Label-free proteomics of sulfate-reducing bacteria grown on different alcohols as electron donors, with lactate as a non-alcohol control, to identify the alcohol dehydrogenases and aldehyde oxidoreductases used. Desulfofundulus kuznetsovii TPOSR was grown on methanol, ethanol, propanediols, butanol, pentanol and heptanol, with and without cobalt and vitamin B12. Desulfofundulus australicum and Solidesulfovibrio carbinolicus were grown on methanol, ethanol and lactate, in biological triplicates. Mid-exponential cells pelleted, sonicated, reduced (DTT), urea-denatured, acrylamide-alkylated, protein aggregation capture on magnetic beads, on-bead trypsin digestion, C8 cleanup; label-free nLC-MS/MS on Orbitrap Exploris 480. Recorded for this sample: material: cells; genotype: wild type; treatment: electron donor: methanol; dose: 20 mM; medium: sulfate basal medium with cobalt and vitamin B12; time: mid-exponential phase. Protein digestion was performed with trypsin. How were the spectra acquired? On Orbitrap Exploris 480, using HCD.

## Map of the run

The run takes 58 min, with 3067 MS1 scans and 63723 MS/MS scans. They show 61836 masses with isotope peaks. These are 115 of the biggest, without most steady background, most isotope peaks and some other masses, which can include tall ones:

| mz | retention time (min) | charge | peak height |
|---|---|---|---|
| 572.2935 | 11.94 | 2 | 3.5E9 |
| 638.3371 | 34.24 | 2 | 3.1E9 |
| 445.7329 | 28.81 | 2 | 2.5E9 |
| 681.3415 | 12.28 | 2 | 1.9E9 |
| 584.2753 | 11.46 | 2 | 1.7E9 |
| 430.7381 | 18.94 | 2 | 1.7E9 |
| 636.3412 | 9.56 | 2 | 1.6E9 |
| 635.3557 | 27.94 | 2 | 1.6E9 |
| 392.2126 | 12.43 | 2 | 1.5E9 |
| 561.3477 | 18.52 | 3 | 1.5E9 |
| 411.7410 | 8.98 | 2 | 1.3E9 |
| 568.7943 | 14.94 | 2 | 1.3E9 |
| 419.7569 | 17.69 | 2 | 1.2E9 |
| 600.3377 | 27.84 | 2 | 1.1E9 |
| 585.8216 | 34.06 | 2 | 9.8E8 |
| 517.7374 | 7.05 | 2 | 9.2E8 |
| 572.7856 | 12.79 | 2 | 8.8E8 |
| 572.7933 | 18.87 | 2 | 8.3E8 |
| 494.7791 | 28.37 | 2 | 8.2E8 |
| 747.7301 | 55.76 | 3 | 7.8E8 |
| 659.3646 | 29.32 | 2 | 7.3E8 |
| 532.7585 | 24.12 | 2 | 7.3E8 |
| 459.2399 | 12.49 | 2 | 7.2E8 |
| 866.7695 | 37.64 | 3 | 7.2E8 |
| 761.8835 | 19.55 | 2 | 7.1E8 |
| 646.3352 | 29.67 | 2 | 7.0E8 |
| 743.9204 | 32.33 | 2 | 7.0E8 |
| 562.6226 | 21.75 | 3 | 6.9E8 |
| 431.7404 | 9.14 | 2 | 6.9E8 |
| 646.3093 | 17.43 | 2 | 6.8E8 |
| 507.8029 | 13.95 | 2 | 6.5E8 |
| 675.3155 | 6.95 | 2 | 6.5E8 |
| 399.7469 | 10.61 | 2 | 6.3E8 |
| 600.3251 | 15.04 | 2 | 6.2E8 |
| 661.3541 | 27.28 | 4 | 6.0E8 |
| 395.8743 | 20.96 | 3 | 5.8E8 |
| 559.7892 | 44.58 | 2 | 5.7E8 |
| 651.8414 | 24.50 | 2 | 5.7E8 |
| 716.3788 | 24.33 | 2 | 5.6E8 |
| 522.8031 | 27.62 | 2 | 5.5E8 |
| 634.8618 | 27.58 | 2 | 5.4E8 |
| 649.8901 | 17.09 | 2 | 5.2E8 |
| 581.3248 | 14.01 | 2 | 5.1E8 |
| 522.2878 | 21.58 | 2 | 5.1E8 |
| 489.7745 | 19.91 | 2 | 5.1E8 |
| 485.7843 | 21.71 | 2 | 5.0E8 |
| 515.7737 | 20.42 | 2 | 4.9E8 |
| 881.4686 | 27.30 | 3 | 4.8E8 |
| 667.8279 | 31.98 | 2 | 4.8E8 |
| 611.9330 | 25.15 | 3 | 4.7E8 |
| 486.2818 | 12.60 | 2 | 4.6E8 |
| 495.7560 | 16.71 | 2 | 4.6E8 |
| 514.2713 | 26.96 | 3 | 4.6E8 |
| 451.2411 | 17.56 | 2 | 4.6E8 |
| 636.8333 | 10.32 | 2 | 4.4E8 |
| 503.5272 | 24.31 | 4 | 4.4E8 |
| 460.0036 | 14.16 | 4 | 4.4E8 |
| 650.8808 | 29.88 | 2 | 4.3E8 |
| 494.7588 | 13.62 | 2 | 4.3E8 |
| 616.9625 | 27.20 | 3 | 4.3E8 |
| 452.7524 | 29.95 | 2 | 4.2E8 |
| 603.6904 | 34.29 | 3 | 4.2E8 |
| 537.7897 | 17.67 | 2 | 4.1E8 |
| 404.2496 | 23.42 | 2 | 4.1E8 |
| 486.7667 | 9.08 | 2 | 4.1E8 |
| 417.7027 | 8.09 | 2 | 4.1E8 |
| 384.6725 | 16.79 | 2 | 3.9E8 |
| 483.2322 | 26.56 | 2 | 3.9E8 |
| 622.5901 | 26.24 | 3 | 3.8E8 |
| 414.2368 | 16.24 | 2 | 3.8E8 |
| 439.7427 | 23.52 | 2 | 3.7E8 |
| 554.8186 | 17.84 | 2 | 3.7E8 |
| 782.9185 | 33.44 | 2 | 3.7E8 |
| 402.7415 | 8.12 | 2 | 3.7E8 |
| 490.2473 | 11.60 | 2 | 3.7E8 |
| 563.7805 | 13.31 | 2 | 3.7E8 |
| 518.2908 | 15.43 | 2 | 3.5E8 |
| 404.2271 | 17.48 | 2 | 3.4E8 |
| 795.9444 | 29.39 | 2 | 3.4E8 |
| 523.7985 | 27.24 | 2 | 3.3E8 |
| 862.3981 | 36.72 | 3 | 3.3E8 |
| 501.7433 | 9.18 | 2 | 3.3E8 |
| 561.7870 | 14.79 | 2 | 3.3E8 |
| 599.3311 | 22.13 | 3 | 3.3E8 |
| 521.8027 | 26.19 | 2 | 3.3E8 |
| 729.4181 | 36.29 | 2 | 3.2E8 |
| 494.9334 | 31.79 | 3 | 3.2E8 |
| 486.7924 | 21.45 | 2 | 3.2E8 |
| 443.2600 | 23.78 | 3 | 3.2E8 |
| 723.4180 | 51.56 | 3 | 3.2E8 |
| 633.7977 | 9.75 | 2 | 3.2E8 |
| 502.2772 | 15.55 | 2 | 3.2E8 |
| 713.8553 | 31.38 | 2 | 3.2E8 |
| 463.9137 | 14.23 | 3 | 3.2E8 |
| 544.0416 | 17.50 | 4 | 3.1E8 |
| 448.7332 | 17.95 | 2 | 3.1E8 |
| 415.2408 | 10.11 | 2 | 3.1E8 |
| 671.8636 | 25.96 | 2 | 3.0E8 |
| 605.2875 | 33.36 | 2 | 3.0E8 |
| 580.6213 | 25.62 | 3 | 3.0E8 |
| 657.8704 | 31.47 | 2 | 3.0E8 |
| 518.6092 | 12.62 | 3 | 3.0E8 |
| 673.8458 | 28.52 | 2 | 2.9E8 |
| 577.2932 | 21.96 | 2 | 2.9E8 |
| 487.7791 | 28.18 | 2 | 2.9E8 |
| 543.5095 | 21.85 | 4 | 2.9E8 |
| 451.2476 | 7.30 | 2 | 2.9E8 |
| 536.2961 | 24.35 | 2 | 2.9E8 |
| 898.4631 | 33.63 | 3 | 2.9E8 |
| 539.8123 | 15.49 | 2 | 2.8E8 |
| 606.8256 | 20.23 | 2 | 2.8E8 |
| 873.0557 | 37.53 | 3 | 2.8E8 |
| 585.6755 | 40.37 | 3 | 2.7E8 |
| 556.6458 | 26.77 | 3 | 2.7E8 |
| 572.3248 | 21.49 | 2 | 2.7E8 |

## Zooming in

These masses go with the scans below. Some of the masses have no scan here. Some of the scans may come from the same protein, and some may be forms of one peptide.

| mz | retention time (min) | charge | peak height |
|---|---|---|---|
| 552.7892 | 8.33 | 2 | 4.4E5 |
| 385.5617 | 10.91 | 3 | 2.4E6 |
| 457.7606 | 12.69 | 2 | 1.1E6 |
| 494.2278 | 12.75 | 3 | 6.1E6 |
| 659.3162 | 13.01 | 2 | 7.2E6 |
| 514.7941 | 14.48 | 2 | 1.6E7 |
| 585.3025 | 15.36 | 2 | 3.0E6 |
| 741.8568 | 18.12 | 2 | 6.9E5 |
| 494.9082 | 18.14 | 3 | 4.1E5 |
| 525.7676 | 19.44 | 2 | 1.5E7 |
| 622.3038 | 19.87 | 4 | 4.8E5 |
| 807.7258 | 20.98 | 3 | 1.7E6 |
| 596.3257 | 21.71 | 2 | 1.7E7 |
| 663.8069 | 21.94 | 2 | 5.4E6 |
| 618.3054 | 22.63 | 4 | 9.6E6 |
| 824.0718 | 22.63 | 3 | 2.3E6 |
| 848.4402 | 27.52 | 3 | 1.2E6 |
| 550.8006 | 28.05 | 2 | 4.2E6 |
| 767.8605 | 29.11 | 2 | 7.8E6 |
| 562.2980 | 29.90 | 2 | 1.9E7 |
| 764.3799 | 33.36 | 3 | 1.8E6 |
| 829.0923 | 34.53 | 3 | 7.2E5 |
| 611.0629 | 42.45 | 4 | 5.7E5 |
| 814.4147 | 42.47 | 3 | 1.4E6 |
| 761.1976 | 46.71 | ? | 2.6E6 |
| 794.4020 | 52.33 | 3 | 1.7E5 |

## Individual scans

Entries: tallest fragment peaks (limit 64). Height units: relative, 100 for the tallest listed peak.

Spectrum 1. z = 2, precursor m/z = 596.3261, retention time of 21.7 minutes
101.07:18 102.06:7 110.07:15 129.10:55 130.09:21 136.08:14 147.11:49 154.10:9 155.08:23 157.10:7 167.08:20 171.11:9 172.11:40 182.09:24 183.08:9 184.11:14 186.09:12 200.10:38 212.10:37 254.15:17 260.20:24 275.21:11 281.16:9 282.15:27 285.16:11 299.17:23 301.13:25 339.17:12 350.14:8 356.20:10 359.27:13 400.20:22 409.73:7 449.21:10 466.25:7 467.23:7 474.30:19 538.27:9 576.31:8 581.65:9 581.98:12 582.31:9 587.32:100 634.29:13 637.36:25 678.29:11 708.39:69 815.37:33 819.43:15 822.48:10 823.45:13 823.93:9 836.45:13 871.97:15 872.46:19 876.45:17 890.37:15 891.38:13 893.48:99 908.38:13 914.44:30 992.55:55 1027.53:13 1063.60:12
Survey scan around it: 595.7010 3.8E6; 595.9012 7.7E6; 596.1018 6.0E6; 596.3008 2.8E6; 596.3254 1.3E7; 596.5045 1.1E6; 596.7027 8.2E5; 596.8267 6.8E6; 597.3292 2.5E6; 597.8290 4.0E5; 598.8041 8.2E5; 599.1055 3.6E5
Interpreted peaks:
147.11: y1
260.20: y2
359.27: y3
474.30: y4
637.36: y5
708.39: y6
836.45: y7
893.48: y8
992.55: y9
200.10: b2
299.17: b3
356.20: b4
129.10: y1-H2O
130.09: y1-NH3
819.43: y7-NH3
409.73: y7-H2O++
876.45: y8-NH3
182.09: b2-H2O
183.08: b2-NH3
281.16: b3-H2O
282.15: b3-NH3
339.17: b4-NH3
466.25: b5-H2O
467.23: b5-NH3
538.27: b6-NH3
815.37: b8-H2O
914.44: b9-H2O
1027.53: b10-H2O
101.07: a1
172.11: a2
587.32: p-H2O++
157.10: int. VG
171.11: int. AV
186.09: int. GQ
285.16: int. VGQ
350.14: int. AYD
449.21: int. AYDV
136.08: Imm-Y
Assignment: QAVGQAYDVIK, 99%
Protein: Chemotaxis protein (C3Y92_18245, A0A4P6HP75, Solidesulfovibrio carbinolicus)
Apparently also in the isolation window: YHVYDETIPNPTDENVHKGVEVYKK, 5+, precursor 595.70. Ions: y2 275.21, b2 301.13, b3 400.20, b5 678.29, y7 822.48, b7 908.38

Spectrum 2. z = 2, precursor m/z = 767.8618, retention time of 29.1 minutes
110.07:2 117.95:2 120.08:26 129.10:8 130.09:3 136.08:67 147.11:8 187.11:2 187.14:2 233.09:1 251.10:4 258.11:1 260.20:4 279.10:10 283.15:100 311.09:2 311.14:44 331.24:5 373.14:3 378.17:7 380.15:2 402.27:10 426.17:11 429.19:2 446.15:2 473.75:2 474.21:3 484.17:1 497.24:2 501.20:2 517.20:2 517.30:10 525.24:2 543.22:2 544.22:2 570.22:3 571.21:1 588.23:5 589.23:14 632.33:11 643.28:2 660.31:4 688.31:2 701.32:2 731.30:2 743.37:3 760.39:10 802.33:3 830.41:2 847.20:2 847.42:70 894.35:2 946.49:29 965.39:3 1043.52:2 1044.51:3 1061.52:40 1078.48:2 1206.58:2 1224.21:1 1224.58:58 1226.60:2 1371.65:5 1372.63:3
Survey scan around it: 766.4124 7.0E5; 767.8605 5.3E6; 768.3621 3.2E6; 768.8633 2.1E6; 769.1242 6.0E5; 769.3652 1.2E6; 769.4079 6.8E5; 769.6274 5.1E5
Interpreted peaks:
147.11: y1
260.20: y2
331.24: y3
402.27: y4
517.30: y5
632.33: y6
760.39: y7
847.42: y8
946.49: y9
473.75: y9++
1061.52: y10
1224.58: y11
1371.65: y12
311.14: b2
474.21: b3
589.23: b4
688.31: b5
129.10: y1-H2O
130.09: y1-NH3
743.37: y7-NH3
1206.58: y11-H2O
283.15: a2
660.31: a5
187.11: int. VS
251.10: int. YD-CO
258.11: int. DAA
279.10: int. YD
373.14: int. DDAA
378.17: int. YDV
426.17: int. FYD
446.15: int. SQDD
525.24: int. FYDV
120.08: Imm-F
136.08: Imm-Y
Assignment: YFYDVSQDDAALK, 99%
Protein: Chemotaxis protein (C3Y92_18245, A0A4P6HP75, Solidesulfovibrio carbinolicus)

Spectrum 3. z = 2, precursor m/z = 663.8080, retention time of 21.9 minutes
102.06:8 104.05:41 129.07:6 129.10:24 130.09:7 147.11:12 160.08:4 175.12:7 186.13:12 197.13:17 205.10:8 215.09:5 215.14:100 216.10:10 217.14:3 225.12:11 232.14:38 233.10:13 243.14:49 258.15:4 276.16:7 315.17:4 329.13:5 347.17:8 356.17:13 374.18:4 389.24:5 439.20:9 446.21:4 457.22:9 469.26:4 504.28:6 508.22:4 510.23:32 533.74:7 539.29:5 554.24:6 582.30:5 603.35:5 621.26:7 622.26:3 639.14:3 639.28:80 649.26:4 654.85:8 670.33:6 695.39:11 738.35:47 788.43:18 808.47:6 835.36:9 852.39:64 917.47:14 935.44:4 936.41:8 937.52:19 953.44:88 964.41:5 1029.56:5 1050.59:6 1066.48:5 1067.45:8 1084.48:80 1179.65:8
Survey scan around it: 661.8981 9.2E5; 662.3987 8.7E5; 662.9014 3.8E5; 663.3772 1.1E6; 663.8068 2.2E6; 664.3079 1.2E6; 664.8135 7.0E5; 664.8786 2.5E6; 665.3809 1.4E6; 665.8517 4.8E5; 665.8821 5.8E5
Interpreted peaks:
175.12: y1
232.14: y2
347.17: y3
510.23: y4
639.28: y5
738.35: y6
852.39: y7
953.44: y8
1084.48: y9
243.14: b2
374.18: b3
621.26: y5-H2O
835.36: y7-NH3
935.44: y8-H2O
936.41: y8-NH3
1067.45: y9-NH3
533.74: y9-H2O++
225.12: b2-H2O
356.17: b3-H2O
457.22: b4-H2O
670.33: b6-H2O
102.06: a1
215.14: a2
205.10: int. MT-CO
215.09: int. MT-H2O
216.10: int. TN
233.10: int. MT
315.17: int. TNV
446.21: int. MTNV
104.05: Imm-M
Assignment: EIMTNVEYDGR, 99%
Protein: Chemotaxis protein (C3Y92_18245, A0A4P6HP75, Solidesulfovibrio carbinolicus)

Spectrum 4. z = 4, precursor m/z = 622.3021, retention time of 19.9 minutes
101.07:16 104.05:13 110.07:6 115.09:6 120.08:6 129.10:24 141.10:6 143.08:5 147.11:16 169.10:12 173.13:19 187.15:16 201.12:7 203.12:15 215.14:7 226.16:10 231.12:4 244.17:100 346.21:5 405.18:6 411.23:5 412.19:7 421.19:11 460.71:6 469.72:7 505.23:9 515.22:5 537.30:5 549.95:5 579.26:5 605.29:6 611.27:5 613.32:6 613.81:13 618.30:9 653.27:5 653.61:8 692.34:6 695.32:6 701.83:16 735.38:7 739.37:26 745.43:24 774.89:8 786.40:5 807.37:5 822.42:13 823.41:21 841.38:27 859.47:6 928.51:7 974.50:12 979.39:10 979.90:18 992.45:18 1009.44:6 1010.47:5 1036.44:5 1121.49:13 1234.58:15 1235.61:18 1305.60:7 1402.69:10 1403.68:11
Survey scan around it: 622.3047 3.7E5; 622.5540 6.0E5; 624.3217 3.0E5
Interpreted peaks:
147.11: y1
244.17: y2
735.38: y6
822.42: y7
1235.61: y11
618.30: y11++
739.37: y13++
774.89: y14++
231.12: b2
515.22: b4
841.38: b7
421.19: b7++
469.72: b8++
505.23: b9++
129.10: y1-H2O
226.16: y2-H2O
412.19: b7-H2O++
460.71: b8-H2O++
203.12: a2
141.10: int. PA-CO
169.10: int. PA
173.13: int. IS-CO
201.12: int. IS
101.07: Imm-Q
104.05: Imm-M
110.07: Imm-H
Assignment: MVM[+15.9949]HPTQPALEGQDISGYRDPK, 80% or M[+15.9949]VMHPTQPALEGQDISGYRDPK, 10%
Protein: Chemotaxis protein (C3Y92_18245, A0A4P6HP75, Solidesulfovibrio carbinolicus)

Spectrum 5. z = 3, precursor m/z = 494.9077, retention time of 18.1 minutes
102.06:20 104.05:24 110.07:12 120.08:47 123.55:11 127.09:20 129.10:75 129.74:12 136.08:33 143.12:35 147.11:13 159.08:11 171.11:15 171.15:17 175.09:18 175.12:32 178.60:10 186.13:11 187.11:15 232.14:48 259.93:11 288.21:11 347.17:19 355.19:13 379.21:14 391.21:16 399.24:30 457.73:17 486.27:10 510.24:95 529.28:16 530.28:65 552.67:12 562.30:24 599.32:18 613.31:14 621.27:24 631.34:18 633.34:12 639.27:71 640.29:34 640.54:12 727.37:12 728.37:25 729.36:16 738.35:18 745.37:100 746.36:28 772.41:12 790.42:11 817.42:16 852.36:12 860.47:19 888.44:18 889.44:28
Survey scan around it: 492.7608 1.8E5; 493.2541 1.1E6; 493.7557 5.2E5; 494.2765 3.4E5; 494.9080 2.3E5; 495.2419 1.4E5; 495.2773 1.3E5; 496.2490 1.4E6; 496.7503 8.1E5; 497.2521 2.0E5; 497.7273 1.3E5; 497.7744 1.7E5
Compared with scan 3, this peptide measures about 156.10 Da heavier. Recurring here: that scan's y1, y2, y3, y4, y5 and y6. Moved by the same mass: that scan's b2 to 399.24 (b3 here), b3 to 530.28 (b4 here).
Interpreted peaks:
175.12: y1
232.14: y2
347.17: y3
510.24: y4
639.27: y5
738.35: y6
399.24: b3
530.28: b4
631.34: b5
745.37: b6
621.27: y5-H2O
613.31: b5-H2O
727.37: b6-H2O
102.06: Imm-E
104.05: Imm-M
136.08: Imm-Y
Assignment: REIMTNVEYDGR, 99%
Protein: Chemotaxis protein (C3Y92_18245, A0A4P6HP75, Solidesulfovibrio carbinolicus)

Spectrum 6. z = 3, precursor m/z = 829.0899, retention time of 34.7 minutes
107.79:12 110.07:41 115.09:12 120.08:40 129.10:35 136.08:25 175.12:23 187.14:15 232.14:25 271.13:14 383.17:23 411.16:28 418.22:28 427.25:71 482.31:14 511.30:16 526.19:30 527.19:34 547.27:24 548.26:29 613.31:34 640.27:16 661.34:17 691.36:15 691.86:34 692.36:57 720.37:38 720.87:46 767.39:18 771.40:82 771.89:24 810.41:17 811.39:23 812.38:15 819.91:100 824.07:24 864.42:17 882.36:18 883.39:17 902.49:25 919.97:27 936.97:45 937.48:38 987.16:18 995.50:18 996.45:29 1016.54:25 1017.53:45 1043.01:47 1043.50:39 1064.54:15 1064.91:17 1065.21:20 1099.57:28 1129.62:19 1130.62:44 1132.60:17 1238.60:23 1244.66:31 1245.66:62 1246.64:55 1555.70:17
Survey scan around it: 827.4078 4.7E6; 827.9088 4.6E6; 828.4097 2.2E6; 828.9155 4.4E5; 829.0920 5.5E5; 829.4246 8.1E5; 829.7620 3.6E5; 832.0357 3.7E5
Interpreted peaks:
175.12: y1
482.31: y4
427.25: y7++
1244.66: y10
936.97: y15++
1043.01: y17++
1099.57: y18++
613.31: b5
271.13: b2-NH3
120.08: Imm-F
136.08: Imm-Y
Assignment: MRLPDGNYFFIYDNTRPIPR, 90%
Protein: Chemotaxis protein (C3Y92_18245, A0A4P6HP75, Solidesulfovibrio carbinolicus)

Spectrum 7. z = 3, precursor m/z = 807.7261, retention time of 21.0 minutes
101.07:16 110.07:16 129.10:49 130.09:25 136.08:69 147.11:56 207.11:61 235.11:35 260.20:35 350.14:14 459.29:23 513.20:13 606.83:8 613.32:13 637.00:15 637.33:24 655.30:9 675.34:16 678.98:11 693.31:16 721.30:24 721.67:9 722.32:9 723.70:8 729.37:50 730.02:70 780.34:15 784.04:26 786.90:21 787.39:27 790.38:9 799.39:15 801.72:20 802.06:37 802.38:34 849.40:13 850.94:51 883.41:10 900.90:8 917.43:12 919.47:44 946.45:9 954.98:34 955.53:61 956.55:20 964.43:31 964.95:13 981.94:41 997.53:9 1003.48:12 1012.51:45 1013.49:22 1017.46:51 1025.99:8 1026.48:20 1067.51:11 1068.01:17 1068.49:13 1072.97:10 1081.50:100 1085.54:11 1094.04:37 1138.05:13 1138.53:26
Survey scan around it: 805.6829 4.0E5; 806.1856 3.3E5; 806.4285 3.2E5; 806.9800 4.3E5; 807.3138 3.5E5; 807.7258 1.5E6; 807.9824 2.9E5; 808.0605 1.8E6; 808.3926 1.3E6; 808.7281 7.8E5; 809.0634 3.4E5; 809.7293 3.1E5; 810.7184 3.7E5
Interpreted peaks:
147.11: y1
260.20: y2
459.29: y4
606.83: y10++
729.37: y12++
786.90: y13++
850.94: y14++
919.47: y15++
954.98: y16++
1012.51: y17++
675.34: y17+++
1094.04: y18++
235.11: b2
513.20: b4
721.30: b6
849.40: b7
964.43: b8
917.43: b15++
981.94: b16++
1017.46: b17++
1081.50: b18++
1138.05: b19++
129.10: y1-H2O
130.09: y1-NH3
946.45: y16-NH3++
1003.48: y17-H2O++
1085.54: y18-NH3++
1072.97: b18-NH3++
207.11: a2
693.31: a6
801.72: p-H2O+++
802.06: p-NH3+++
350.14: int. YDA
101.07: Imm-Q
110.07: Imm-H
136.08: Imm-Y
787.39: y13++ M+1
Assignment: AYYDAHKDNMPREEIEAQIK, 99%
Protein: Chemotaxis protein (C3Y92_18245, A0A4P6HP75, Solidesulfovibrio carbinolicus)

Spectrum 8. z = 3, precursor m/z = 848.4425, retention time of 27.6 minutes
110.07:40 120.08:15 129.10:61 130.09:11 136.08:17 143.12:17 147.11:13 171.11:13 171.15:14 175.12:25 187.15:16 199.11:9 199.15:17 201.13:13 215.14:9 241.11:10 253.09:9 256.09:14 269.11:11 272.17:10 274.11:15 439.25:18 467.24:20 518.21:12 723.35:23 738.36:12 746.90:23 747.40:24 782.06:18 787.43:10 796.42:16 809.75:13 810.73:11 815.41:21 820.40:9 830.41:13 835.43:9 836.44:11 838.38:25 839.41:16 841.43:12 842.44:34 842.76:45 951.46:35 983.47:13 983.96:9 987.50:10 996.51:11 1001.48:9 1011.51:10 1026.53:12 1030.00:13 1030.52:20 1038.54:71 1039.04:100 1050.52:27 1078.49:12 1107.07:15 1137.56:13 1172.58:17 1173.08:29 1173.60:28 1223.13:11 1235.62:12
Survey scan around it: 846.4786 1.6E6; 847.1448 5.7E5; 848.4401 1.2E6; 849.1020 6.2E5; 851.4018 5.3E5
Interpreted peaks:
175.12: y1
723.35: y6
838.38: y7
951.46: y8
1050.52: y9
1235.62: y11
1038.54: y18++
1107.07: y19++
1172.58: y20++
782.06: y20+++
199.15: b2
467.24: b4
746.90: b13++
796.42: b14++
1030.00: y18-NH3++
738.36: b13-NH3++
787.43: b14-H2O++
171.15: a2
439.25: a4
842.44: p-NH3+++
256.09: int. DSA-H2O
274.11: int. DSA
110.07: Imm-H
120.08: Imm-F
747.40: b13++ M+1
1039.04: y18++ M+1
1173.08: y20++ M+1
Assignment: VVMHPIRPDFDGKVLDSAQFDR at M+1, 90%
Protein: Chemotaxis protein (C3Y92_18245, A0A4P6HP75, Solidesulfovibrio carbinolicus)

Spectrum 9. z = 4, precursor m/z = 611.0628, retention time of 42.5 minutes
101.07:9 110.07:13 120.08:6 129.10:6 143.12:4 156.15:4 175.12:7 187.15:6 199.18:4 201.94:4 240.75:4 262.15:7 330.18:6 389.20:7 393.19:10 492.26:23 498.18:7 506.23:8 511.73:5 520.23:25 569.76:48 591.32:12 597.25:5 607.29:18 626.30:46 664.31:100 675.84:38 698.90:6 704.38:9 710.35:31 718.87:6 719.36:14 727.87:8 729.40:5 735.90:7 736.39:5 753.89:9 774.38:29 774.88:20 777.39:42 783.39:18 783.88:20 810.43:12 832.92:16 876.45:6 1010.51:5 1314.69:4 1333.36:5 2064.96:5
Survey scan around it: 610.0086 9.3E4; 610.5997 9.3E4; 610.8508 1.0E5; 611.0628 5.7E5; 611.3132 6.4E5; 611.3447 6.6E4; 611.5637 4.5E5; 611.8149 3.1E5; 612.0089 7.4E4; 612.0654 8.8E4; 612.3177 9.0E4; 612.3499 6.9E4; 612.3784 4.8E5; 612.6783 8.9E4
Interpreted peaks:
175.12: y1
262.15: y2
393.19: y3
492.26: y4
607.29: y5
664.31: y6
777.39: y7
389.20: y7++
498.18: b4
597.25: b5
520.23: b9++
569.76: b10++
626.30: b11++
675.84: b12++
719.36: b13++
783.39: b14++
832.92: b15++
710.35: b13-H2O++
774.38: b14-H2O++
774.88: b14-NH3++
101.07: Imm-Q
110.07: Imm-H
120.08: Imm-F
783.88: b14++ M+1
Assignment: HMNDVFASHVIVSQVLGDVMSR, 99%
Protein: Chemotaxis protein (C3Y92_18245, A0A4P6HP75, Solidesulfovibrio carbinolicus)

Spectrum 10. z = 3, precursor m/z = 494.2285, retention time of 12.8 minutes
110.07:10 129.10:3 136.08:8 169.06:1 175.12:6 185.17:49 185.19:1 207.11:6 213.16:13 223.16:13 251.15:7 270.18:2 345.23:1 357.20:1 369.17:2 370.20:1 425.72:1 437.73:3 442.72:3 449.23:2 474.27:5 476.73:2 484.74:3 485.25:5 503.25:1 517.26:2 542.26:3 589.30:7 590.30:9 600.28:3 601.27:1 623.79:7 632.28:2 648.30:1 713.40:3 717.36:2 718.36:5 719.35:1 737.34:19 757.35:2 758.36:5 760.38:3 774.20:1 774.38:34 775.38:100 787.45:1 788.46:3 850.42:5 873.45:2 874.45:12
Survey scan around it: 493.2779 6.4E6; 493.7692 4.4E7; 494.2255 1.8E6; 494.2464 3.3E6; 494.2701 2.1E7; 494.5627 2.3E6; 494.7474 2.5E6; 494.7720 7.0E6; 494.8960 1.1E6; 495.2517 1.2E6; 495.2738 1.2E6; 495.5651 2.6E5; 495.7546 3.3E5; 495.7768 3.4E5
Against scan 7, the neutral mass is about 940.49 Da lighter. Shifted by that mass, divided by the ion's charge: scan 7's y15++ to 449.23 (y7++ here), y16++ to 484.74 (y8++ here), y17++ to 542.26 (y9++ here), y18++ to 623.79 (y10++ here).
Interpreted peaks:
175.12: y1
517.26: y4
632.28: y5
760.38: y6
449.23: y7++
484.74: y8++
542.26: y9++
623.79: y10++
207.11: a2
110.07: Imm-H
136.08: Imm-Y
Assignment: AYYDAHKDNMPR, 90%
Protein: Chemotaxis protein (C3Y92_18245, A0A4P6HP75, Solidesulfovibrio carbinolicus)
Apparently also in the isolation window: HIHDFYR, 2+, precursor 494.25. Ions: b2 251.15, y3 485.25, y4 600.28, y5 737.34, y6 850.42

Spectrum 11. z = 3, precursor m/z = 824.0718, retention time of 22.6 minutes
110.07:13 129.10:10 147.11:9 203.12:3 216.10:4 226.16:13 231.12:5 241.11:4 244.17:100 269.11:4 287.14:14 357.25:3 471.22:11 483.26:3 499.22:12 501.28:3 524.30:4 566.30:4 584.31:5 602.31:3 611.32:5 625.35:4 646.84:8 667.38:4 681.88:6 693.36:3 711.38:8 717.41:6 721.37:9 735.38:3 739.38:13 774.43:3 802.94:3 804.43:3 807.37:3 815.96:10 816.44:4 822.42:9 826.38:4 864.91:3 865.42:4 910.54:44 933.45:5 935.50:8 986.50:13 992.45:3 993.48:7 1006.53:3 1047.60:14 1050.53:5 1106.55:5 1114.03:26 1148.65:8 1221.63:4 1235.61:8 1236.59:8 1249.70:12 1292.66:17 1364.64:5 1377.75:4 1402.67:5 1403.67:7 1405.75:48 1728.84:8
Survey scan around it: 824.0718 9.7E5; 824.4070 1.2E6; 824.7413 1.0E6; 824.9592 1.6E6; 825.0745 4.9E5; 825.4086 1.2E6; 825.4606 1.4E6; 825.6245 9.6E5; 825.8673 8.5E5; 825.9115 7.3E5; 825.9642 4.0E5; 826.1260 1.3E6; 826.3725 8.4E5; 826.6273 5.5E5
Interpreted peaks:
147.11: y1
244.17: y2
735.38: y6
822.42: y7
935.50: y8
1050.53: y9
1364.64: y12
739.38: y13++
986.50: y18++
231.12: b2
499.22: b4
993.48: b9
1106.55: b10
1235.61: b11
1114.03: b20++
129.10: y1-H2O
226.16: y2-H2O
807.37: b7-H2O
1402.67: b13-H2O
1403.67: b13-NH3
203.12: a2
471.22: a4
241.11: int. MH-CO
269.11: int. MH
110.07: Imm-H
Assignment: MVMHPTQPALEGQDISGYRDPK, 99%
Protein: Chemotaxis protein (C3Y92_18245, A0A4P6HP75, Solidesulfovibrio carbinolicus)

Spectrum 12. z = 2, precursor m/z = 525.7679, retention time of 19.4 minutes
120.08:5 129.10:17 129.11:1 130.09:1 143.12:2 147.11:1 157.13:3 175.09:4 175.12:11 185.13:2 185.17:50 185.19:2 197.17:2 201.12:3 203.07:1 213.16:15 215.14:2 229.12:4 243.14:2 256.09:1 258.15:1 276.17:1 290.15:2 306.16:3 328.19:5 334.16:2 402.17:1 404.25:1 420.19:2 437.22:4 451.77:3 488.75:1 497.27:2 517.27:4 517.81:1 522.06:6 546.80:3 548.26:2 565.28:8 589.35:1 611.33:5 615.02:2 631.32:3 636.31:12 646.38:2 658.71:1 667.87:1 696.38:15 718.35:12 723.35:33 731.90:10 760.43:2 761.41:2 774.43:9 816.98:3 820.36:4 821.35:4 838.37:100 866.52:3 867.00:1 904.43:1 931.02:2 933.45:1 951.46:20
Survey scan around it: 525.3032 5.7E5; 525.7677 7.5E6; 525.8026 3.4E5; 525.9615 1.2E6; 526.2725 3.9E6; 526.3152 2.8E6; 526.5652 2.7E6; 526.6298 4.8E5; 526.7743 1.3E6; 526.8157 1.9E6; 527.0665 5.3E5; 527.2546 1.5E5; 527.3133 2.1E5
Interpreted peaks:
175.12: y1
290.15: y2
437.22: y3
565.28: y4
636.31: y5
723.35: y6
838.37: y7
951.46: y8
213.16: b2
328.19: b3
420.19: y3-NH3
820.36: y7-H2O
821.35: y7-NH3
933.45: y8-H2O
185.17: a2
201.12: int. LD-CO
203.07: int. DS
229.12: int. LD
402.17: int. DSAQ
120.08: Imm-F
129.11: Imm-R
Assignment: VLDSAQFDR, 99%
Protein: Chemotaxis protein (C3Y92_18245, A0A4P6HP75, Solidesulfovibrio carbinolicus)

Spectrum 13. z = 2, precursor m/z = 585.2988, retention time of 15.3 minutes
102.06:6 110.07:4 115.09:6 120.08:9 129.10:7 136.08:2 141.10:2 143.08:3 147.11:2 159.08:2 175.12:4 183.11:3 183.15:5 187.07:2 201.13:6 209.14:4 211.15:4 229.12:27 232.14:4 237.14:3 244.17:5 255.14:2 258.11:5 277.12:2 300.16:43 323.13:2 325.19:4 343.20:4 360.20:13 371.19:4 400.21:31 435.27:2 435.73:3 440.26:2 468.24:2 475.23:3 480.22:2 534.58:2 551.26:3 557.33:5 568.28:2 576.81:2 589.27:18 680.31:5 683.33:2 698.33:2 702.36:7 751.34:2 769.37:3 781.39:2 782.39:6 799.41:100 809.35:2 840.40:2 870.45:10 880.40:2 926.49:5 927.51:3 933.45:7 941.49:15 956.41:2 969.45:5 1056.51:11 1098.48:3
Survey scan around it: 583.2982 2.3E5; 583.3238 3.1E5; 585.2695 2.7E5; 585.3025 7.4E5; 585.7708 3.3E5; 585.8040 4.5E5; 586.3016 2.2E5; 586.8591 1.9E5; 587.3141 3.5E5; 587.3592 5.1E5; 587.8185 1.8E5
Interpreted peaks:
175.12: y1
232.14: y2
360.20: y4
475.23: y5
589.27: y6
702.36: y7
799.41: y8
400.21: y8++
870.45: y9
435.73: y9++
941.49: y10
1056.51: y11
229.12: b2
300.16: b3
371.19: b4
781.39: y8-H2O
782.39: y8-NH3
201.13: a2
343.20: a4
115.09: int. AA-CO
143.08: int. AA
159.08: int. DA-CO
183.15: int. PI-CO
187.07: int. DA
211.15: int. PI
258.11: int. DAA
325.19: int. PIN
568.28: int. PINDGA
Assignment: IDAAPINDGAGR, 90%
Protein: Chemotaxis protein (C3Y92_18245, A0A4P6HP75, Solidesulfovibrio carbinolicus)

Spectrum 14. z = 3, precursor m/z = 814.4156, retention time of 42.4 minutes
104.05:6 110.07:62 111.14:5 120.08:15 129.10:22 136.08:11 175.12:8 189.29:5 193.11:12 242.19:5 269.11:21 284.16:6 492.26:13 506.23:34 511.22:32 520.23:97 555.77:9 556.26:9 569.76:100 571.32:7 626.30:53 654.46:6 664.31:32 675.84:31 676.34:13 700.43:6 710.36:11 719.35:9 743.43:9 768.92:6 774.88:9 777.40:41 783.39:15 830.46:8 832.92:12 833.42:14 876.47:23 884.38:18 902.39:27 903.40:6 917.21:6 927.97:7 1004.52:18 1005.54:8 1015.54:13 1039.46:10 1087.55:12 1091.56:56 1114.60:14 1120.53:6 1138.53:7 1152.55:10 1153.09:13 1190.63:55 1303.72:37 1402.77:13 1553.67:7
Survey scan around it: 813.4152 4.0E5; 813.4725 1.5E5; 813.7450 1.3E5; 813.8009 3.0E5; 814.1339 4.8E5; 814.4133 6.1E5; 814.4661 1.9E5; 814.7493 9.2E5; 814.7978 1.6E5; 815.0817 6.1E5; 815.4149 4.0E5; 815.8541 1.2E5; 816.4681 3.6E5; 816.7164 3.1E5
The same neutral mass as scan 9, in a different charge state and at about the same time. Shared peaks include that scan's b12++, b13++, b14++, b15++, y1, y4, y6 and y7.
Interpreted peaks:
175.12: y1
492.26: y4
664.31: y6
777.40: y7
876.47: y8
1004.52: y9
1091.56: y10
1190.63: y11
1303.72: y12
1402.77: y13
269.11: b2
902.39: b8
1039.46: b9
520.23: b9++
569.76: b10++
626.30: b11++
675.84: b12++
719.35: b13++
783.39: b14++
832.92: b15++
884.38: b8-H2O
511.22: b9-H2O++
710.36: b13-H2O++
774.88: b14-NH3++
104.05: Imm-M
110.07: Imm-H
120.08: Imm-F
833.42: b15++ M+1
Assignment: HMNDVFASHVIVSQVLGDVMSR, 99%
Protein: Chemotaxis protein (C3Y92_18245, A0A4P6HP75, Solidesulfovibrio carbinolicus)
Apparently also in the isolation window: YRNPVLILGDAIVGQMKEPVAR, 3+, precursor 813.80. Ions: y5 571.32, b6 743.43, y7 830.46, y9 1015.54

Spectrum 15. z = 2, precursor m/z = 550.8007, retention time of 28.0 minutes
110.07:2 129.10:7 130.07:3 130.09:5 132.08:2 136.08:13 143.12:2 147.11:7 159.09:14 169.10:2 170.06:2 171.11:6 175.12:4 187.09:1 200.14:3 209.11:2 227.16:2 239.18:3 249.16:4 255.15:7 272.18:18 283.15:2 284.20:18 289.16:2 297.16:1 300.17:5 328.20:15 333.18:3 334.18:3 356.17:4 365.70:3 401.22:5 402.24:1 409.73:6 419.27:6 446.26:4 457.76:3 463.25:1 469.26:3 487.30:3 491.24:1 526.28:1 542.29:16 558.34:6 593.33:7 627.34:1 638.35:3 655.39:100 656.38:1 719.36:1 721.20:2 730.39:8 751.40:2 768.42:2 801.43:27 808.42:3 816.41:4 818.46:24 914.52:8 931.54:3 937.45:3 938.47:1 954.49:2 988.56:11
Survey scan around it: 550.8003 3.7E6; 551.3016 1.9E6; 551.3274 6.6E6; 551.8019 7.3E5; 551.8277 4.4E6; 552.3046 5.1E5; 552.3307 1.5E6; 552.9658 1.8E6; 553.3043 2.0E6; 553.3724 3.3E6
Interpreted peaks:
147.11: y1
333.18: y3
446.26: y4
593.33: y5
730.39: y6
365.70: y6++
801.43: y7
401.22: y7++
914.52: y8
457.76: y8++
300.17: b2
768.42: b6
954.49: b8
129.10: y1-H2O
130.09: y1-NH3
272.18: a2
542.29: p-NH3++
356.17: int. AHF
469.26: int. LAHF
110.07: Imm-H
159.09: Imm-W
Assignment: WLAHFLGEK, 99%
Protein: Chemotaxis protein (C3Y92_18245, A0A4P6HP75, Solidesulfovibrio carbinolicus)
Apparently also in the isolation window: LGLYPAQALR, 2+, precursor 551.33. Ions: b2 171.11, y1 175.12, b3 284.20, y4 487.30, y5 558.34, y6 655.39, y7 818.46, y8 931.54, y9 988.56

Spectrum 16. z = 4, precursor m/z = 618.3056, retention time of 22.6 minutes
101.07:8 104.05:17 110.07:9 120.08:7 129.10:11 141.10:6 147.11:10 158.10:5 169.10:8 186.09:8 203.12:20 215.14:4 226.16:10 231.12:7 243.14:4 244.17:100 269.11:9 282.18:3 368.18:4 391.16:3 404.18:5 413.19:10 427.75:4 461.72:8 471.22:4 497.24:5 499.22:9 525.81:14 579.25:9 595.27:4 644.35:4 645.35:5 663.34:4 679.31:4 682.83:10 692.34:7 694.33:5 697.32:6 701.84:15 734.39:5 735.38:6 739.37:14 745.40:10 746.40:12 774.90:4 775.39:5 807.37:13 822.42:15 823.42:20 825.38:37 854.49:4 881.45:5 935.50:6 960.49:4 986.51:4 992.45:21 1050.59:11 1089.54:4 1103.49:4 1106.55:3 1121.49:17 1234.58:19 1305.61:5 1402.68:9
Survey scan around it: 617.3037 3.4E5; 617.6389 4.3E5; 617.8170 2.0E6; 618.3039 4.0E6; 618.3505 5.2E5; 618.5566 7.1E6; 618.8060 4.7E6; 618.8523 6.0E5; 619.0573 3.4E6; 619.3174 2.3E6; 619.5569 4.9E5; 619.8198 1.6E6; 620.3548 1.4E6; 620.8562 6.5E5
Same neutral mass as scan 11, in a different charge state and at about the same time. Recurring here: that scan's b10, y1, y2, y6, y7, y8, y13++ and y18++.
Interpreted peaks:
147.11: y1
244.17: y2
735.38: y6
822.42: y7
935.50: y8
682.83: y12++
739.37: y13++
774.90: y14++
823.42: y15++
986.51: y18++
231.12: b2
499.22: b4
697.32: b6
825.38: b7
413.19: b7++
461.72: b8++
497.24: b9++
1106.55: b10
129.10: y1-H2O
226.16: y2-H2O
679.31: b6-H2O
807.37: b7-H2O
404.18: b7-H2O++
1402.68: b13-H2O
701.84: b13-H2O++
203.12: a2
471.22: a4
141.10: int. PA-CO
169.10: int. PA
186.09: int. GQ
215.14: int. LE-CO
243.14: int. LE
269.11: int. MH
282.18: int. PAL
368.18: int. VMH
101.07: Imm-Q
104.05: Imm-M
110.07: Imm-H
Assignment: MVMHPTQPALEGQDISGYRDPK, 99%
Protein: Chemotaxis protein (C3Y92_18245, A0A4P6HP75, Solidesulfovibrio carbinolicus)

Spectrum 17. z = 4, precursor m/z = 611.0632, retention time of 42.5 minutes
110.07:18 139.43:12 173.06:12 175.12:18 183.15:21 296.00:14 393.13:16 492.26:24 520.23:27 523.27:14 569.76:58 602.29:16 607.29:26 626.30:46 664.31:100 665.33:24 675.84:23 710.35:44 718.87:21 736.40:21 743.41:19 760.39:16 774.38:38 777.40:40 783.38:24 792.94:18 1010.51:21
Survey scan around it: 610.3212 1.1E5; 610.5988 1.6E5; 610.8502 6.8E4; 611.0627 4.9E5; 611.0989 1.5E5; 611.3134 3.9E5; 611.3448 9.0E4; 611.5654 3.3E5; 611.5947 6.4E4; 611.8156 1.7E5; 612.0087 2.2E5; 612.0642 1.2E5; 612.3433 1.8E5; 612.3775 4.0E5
The same neutral mass as scan 14, at another charge and at about the same time. Recurring here: that scan's b10++, b11++, b12++, b14++, y1, y4, y6 and y7.
Interpreted peaks:
175.12: y1
492.26: y4
607.29: y5
664.31: y6
777.40: y7
520.23: b9++
569.76: b10++
626.30: b11++
675.84: b12++
783.38: b14++
710.35: b13-H2O++
774.38: b14-H2O++
110.07: Imm-H
Assignment: HMNDVFASHVIVSQVLGDVMSR, 90%
Protein: Chemotaxis protein (C3Y92_18245, A0A4P6HP75, Solidesulfovibrio carbinolicus)

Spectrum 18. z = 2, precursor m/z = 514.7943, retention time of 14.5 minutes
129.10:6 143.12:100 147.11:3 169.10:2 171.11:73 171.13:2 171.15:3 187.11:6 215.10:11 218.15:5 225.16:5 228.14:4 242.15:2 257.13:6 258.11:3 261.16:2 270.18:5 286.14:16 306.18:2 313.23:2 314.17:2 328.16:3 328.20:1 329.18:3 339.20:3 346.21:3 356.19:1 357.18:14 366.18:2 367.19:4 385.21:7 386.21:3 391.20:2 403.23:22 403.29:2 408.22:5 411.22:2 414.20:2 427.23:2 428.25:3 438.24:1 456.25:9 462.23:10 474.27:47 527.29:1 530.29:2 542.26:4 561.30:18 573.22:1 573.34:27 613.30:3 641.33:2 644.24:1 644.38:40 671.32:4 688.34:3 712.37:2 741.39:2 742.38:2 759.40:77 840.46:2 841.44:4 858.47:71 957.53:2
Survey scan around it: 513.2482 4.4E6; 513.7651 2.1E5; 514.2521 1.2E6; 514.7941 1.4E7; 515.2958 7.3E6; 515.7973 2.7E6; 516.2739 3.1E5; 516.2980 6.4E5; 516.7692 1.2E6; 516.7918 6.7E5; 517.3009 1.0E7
Interpreted peaks:
147.11: y1
218.15: y2
346.21: y3
403.23: y4
474.27: y5
573.34: y6
644.38: y7
759.40: y8
858.47: y9
957.53: y10
171.11: b2
270.18: b3
385.21: b4
456.25: b5
129.10: y1-H2O
329.18: y3-NH3
386.21: y4-NH3
741.39: y8-H2O
742.38: y8-NH3
840.46: y9-H2O
841.44: y9-NH3
438.24: b5-H2O
143.12: a2
428.25: a5
187.11: int. VD-CO
215.10: int. VD
228.14: int. VAG
242.15: int. AVA
257.13: int. AGQ
286.14: int. VDA
314.17: int. VVD
328.16: int. AGQA
356.19: int. VAGQ
Assignment: AVVDAVAGQAK, 99%
Protein: Chemotaxis protein (C3Y92_18245, A0A4P6HP75, Solidesulfovibrio carbinolicus)

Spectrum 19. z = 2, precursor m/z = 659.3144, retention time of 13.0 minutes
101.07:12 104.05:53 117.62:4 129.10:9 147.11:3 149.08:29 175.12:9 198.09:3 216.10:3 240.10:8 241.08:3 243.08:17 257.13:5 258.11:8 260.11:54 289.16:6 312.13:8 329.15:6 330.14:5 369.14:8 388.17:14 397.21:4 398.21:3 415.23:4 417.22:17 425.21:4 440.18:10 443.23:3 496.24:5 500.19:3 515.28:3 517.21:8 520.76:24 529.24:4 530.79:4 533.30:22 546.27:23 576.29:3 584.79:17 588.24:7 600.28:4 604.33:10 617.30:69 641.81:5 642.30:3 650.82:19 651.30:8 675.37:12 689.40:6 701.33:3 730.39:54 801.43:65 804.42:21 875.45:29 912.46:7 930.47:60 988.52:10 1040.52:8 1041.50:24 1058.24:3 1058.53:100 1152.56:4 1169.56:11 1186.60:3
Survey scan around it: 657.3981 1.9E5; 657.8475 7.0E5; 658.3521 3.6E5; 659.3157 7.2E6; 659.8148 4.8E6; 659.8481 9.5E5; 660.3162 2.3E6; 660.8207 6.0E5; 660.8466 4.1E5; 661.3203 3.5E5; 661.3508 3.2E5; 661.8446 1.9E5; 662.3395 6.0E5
Interpreted peaks:
175.12: y1
289.16: y2
417.22: y3
546.27: y4
617.30: y5
730.39: y6
801.43: y7
930.47: y8
1058.53: y9
260.11: b2
388.17: b3
517.21: b4
588.24: b5
701.33: b6
529.24: y4-NH3
600.28: y5-NH3
912.46: y8-H2O
1040.52: y9-H2O
1041.50: y9-NH3
520.76: y9-H2O++
1169.56: y10-NH3
584.79: y10-H2O++
243.08: b2-NH3
500.19: b4-NH3
240.10: int. QE-H2O
257.13: int. QQ
258.11: int. QE
329.15: int. QEA
101.07: Imm-Q
104.05: Imm-M
Assignment: MQQEALAEQNR, 90%
Protein: Chemotaxis protein (C3Y92_18245, A0A4P6HP75, Solidesulfovibrio carbinolicus)

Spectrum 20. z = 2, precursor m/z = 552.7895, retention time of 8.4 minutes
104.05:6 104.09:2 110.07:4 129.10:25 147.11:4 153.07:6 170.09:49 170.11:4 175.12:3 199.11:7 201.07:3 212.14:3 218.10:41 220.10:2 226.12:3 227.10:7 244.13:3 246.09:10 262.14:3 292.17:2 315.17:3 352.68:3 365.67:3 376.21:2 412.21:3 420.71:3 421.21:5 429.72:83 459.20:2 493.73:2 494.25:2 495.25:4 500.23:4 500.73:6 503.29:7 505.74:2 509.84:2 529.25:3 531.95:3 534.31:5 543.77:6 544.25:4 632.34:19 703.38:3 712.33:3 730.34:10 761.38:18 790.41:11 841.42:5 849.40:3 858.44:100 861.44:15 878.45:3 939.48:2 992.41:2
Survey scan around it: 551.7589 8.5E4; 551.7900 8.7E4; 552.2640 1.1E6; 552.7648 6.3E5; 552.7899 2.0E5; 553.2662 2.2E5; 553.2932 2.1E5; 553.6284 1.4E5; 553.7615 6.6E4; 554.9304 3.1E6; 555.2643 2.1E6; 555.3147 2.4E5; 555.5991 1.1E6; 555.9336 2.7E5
Interpreted peaks:
175.12: y1
632.34: y6
703.38: y7
790.41: y8
861.44: y9
244.13: b2
315.17: b3
226.12: b2-H2O
227.10: b2-NH3
543.77: p-H2O++
Assignment: DKASAGSDVVR, 90%
Protein: a variant or close relative of Chemotaxis protein (C3Y92_18245, A0A4P6HP75, Solidesulfovibrio carbinolicus)

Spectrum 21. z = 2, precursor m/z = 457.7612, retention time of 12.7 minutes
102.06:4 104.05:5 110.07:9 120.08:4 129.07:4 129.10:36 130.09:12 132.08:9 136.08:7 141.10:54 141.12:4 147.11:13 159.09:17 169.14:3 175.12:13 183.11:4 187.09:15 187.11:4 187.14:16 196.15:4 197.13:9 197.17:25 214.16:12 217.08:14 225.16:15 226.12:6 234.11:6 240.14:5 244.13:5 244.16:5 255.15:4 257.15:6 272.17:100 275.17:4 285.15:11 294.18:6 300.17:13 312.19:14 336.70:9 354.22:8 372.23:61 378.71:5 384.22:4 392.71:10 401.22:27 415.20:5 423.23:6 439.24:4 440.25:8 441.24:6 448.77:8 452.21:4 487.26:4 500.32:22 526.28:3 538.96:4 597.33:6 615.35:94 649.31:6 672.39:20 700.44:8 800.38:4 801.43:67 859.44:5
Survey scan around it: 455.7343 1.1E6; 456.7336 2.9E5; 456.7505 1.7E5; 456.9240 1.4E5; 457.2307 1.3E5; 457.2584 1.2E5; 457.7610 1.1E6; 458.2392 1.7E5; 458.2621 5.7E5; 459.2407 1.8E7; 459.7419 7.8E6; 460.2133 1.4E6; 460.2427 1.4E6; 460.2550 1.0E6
Interpreted peaks:
147.11: y1
275.17: y3
372.23: y4
500.32: y5
615.35: y6
801.43: y7
401.22: y7++
300.17: b2
129.10: y1-H2O
130.09: y1-NH3
354.22: y4-H2O
597.33: y6-H2O
392.71: y7-NH3++
272.17: a2
129.07: int. GA
226.12: int. PGA
244.13: int. DK
159.09: Imm-W
Assignment: LWDKPGAK, 99%
Protein: Chemotaxis protein (C3Y92_18245, A0A4P6HP75, Solidesulfovibrio carbinolicus)

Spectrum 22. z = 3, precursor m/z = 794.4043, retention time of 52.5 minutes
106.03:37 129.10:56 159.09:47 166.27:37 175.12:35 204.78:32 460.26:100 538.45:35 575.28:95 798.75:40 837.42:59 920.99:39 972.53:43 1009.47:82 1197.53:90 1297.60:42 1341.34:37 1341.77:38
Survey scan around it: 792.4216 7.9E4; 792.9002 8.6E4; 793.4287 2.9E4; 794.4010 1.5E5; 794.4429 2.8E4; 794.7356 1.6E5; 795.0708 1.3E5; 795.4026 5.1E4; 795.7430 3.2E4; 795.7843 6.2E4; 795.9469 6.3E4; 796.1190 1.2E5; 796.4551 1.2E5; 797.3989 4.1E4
Interpreted peaks:
175.12: y1
460.26: y4
575.28: y5
837.42: y7
1009.47: y9
1197.53: y11
972.53: b7
159.09: Imm-W
Assignment: LFKPWNWIVGMGDYVDGIDR, 90%
Protein: Chemotaxis protein (C3Y92_18245, A0A4P6HP75, Solidesulfovibrio carbinolicus)

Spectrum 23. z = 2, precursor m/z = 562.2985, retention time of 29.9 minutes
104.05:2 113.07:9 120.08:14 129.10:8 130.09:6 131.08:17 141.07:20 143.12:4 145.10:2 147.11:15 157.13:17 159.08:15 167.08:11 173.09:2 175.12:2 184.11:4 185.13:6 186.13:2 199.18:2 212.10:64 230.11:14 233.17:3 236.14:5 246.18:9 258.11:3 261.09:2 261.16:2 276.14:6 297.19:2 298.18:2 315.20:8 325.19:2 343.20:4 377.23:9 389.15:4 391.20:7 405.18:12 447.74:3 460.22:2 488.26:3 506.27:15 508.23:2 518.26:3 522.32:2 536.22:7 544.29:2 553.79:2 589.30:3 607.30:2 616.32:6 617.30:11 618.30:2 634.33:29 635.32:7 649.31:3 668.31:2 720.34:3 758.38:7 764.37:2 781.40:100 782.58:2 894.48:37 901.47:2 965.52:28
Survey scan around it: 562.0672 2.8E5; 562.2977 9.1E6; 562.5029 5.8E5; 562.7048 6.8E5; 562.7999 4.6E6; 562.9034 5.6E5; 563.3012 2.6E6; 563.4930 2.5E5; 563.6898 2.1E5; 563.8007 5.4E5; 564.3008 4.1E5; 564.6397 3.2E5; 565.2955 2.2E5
Interpreted peaks:
147.11: y1
246.18: y2
377.23: y3
506.27: y4
634.33: y5
781.40: y6
391.20: y6++
894.48: y7
447.74: y7++
965.52: y8
159.08: b2
230.11: b3
343.20: b4
129.10: y1-H2O
130.09: y1-NH3
488.26: y4-H2O
616.32: y5-H2O
617.30: y5-NH3
764.37: y6-NH3
141.07: b2-H2O
212.10: b3-H2O
325.19: b4-H2O
131.08: a2
315.20: a4
145.10: int. TA-CO
157.13: int. AL-CO
173.09: int. TA
185.13: int. AL
233.17: int. LF-CO
258.11: int. QE
261.09: int. EM
261.16: int. LF
276.14: int. FQ
389.15: int. QEM
405.18: int. FQE
518.26: int. LFQE
536.22: int. FQEM
104.05: Imm-M
120.08: Imm-F
Assignment: GTALFQEMVK, 99%
Protein: Chemotaxis protein (C3Y92_18245, A0A4P6HP75, Solidesulfovibrio carbinolicus)

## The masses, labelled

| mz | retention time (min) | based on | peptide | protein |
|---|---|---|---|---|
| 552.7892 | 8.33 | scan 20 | DKASAGSDVVR | a variant or close relative of Chemotaxis protein (A0A4P6HP75) |
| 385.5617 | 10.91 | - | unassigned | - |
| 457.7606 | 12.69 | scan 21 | LWDKPGAK | Chemotaxis protein (A0A4P6HP75) |
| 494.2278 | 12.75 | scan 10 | AYYDAHKDNMPR | Chemotaxis protein (A0A4P6HP75) |
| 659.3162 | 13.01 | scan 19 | MQQEALAEQNR | Chemotaxis protein (A0A4P6HP75) |
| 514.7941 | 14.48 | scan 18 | AVVDAVAGQAK | Chemotaxis protein (A0A4P6HP75) |
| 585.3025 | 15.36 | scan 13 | IDAAPINDGAGR | Chemotaxis protein (A0A4P6HP75) |
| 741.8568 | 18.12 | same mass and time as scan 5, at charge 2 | REIMTNVEYDGR | Chemotaxis protein (A0A4P6HP75) |
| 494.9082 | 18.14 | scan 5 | REIMTNVEYDGR | Chemotaxis protein (A0A4P6HP75) |
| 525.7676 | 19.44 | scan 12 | VLDSAQFDR | Chemotaxis protein (A0A4P6HP75) |
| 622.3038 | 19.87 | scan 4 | MVM[+15.9949]HPTQPALEGQDISGYRDPK (site uncertain) | Chemotaxis protein (A0A4P6HP75) |
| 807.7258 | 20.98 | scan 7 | AYYDAHKDNMPREEIEAQIK | Chemotaxis protein (A0A4P6HP75) |
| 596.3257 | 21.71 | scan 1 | QAVGQAYDVIK | Chemotaxis protein (A0A4P6HP75) |
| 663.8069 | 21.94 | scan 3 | EIMTNVEYDGR | Chemotaxis protein (A0A4P6HP75) |
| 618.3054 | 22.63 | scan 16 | MVMHPTQPALEGQDISGYRDPK | Chemotaxis protein (A0A4P6HP75) |
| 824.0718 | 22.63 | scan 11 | MVMHPTQPALEGQDISGYRDPK | Chemotaxis protein (A0A4P6HP75) |
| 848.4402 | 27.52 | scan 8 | VVMHPIRPDFDGKVLDSAQFDR at M+1 | Chemotaxis protein (A0A4P6HP75) |
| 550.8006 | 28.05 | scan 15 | WLAHFLGEK | Chemotaxis protein (A0A4P6HP75) |
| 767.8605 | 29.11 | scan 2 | YFYDVSQDDAALK | Chemotaxis protein (A0A4P6HP75) |
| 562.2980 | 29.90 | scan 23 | GTALFQEMVK | Chemotaxis protein (A0A4P6HP75) |
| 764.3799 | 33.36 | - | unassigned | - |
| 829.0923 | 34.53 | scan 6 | MRLPDGNYFFIYDNTRPIPR | Chemotaxis protein (A0A4P6HP75) |
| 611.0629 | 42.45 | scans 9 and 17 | HMNDVFASHVIVSQVLGDVMSR | Chemotaxis protein (A0A4P6HP75) |
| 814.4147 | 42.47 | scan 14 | HMNDVFASHVIVSQVLGDVMSR | Chemotaxis protein (A0A4P6HP75) |
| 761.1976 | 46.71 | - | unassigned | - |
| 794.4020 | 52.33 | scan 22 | LFKPWNWIVGMGDYVDGIDR | Chemotaxis protein (A0A4P6HP75) |

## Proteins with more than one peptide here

- Scans 1, 2, 3, 4, 5, 6, 7, 8, 9, 10, 11, 12, 13, 14, 15, 16, 17, 18, 19, 20, 21, 22 and 23: 19 peptides of Chemotaxis protein (C3Y92_18245, A0A4P6HP75, Solidesulfovibrio carbinolicus) or of its close relatives.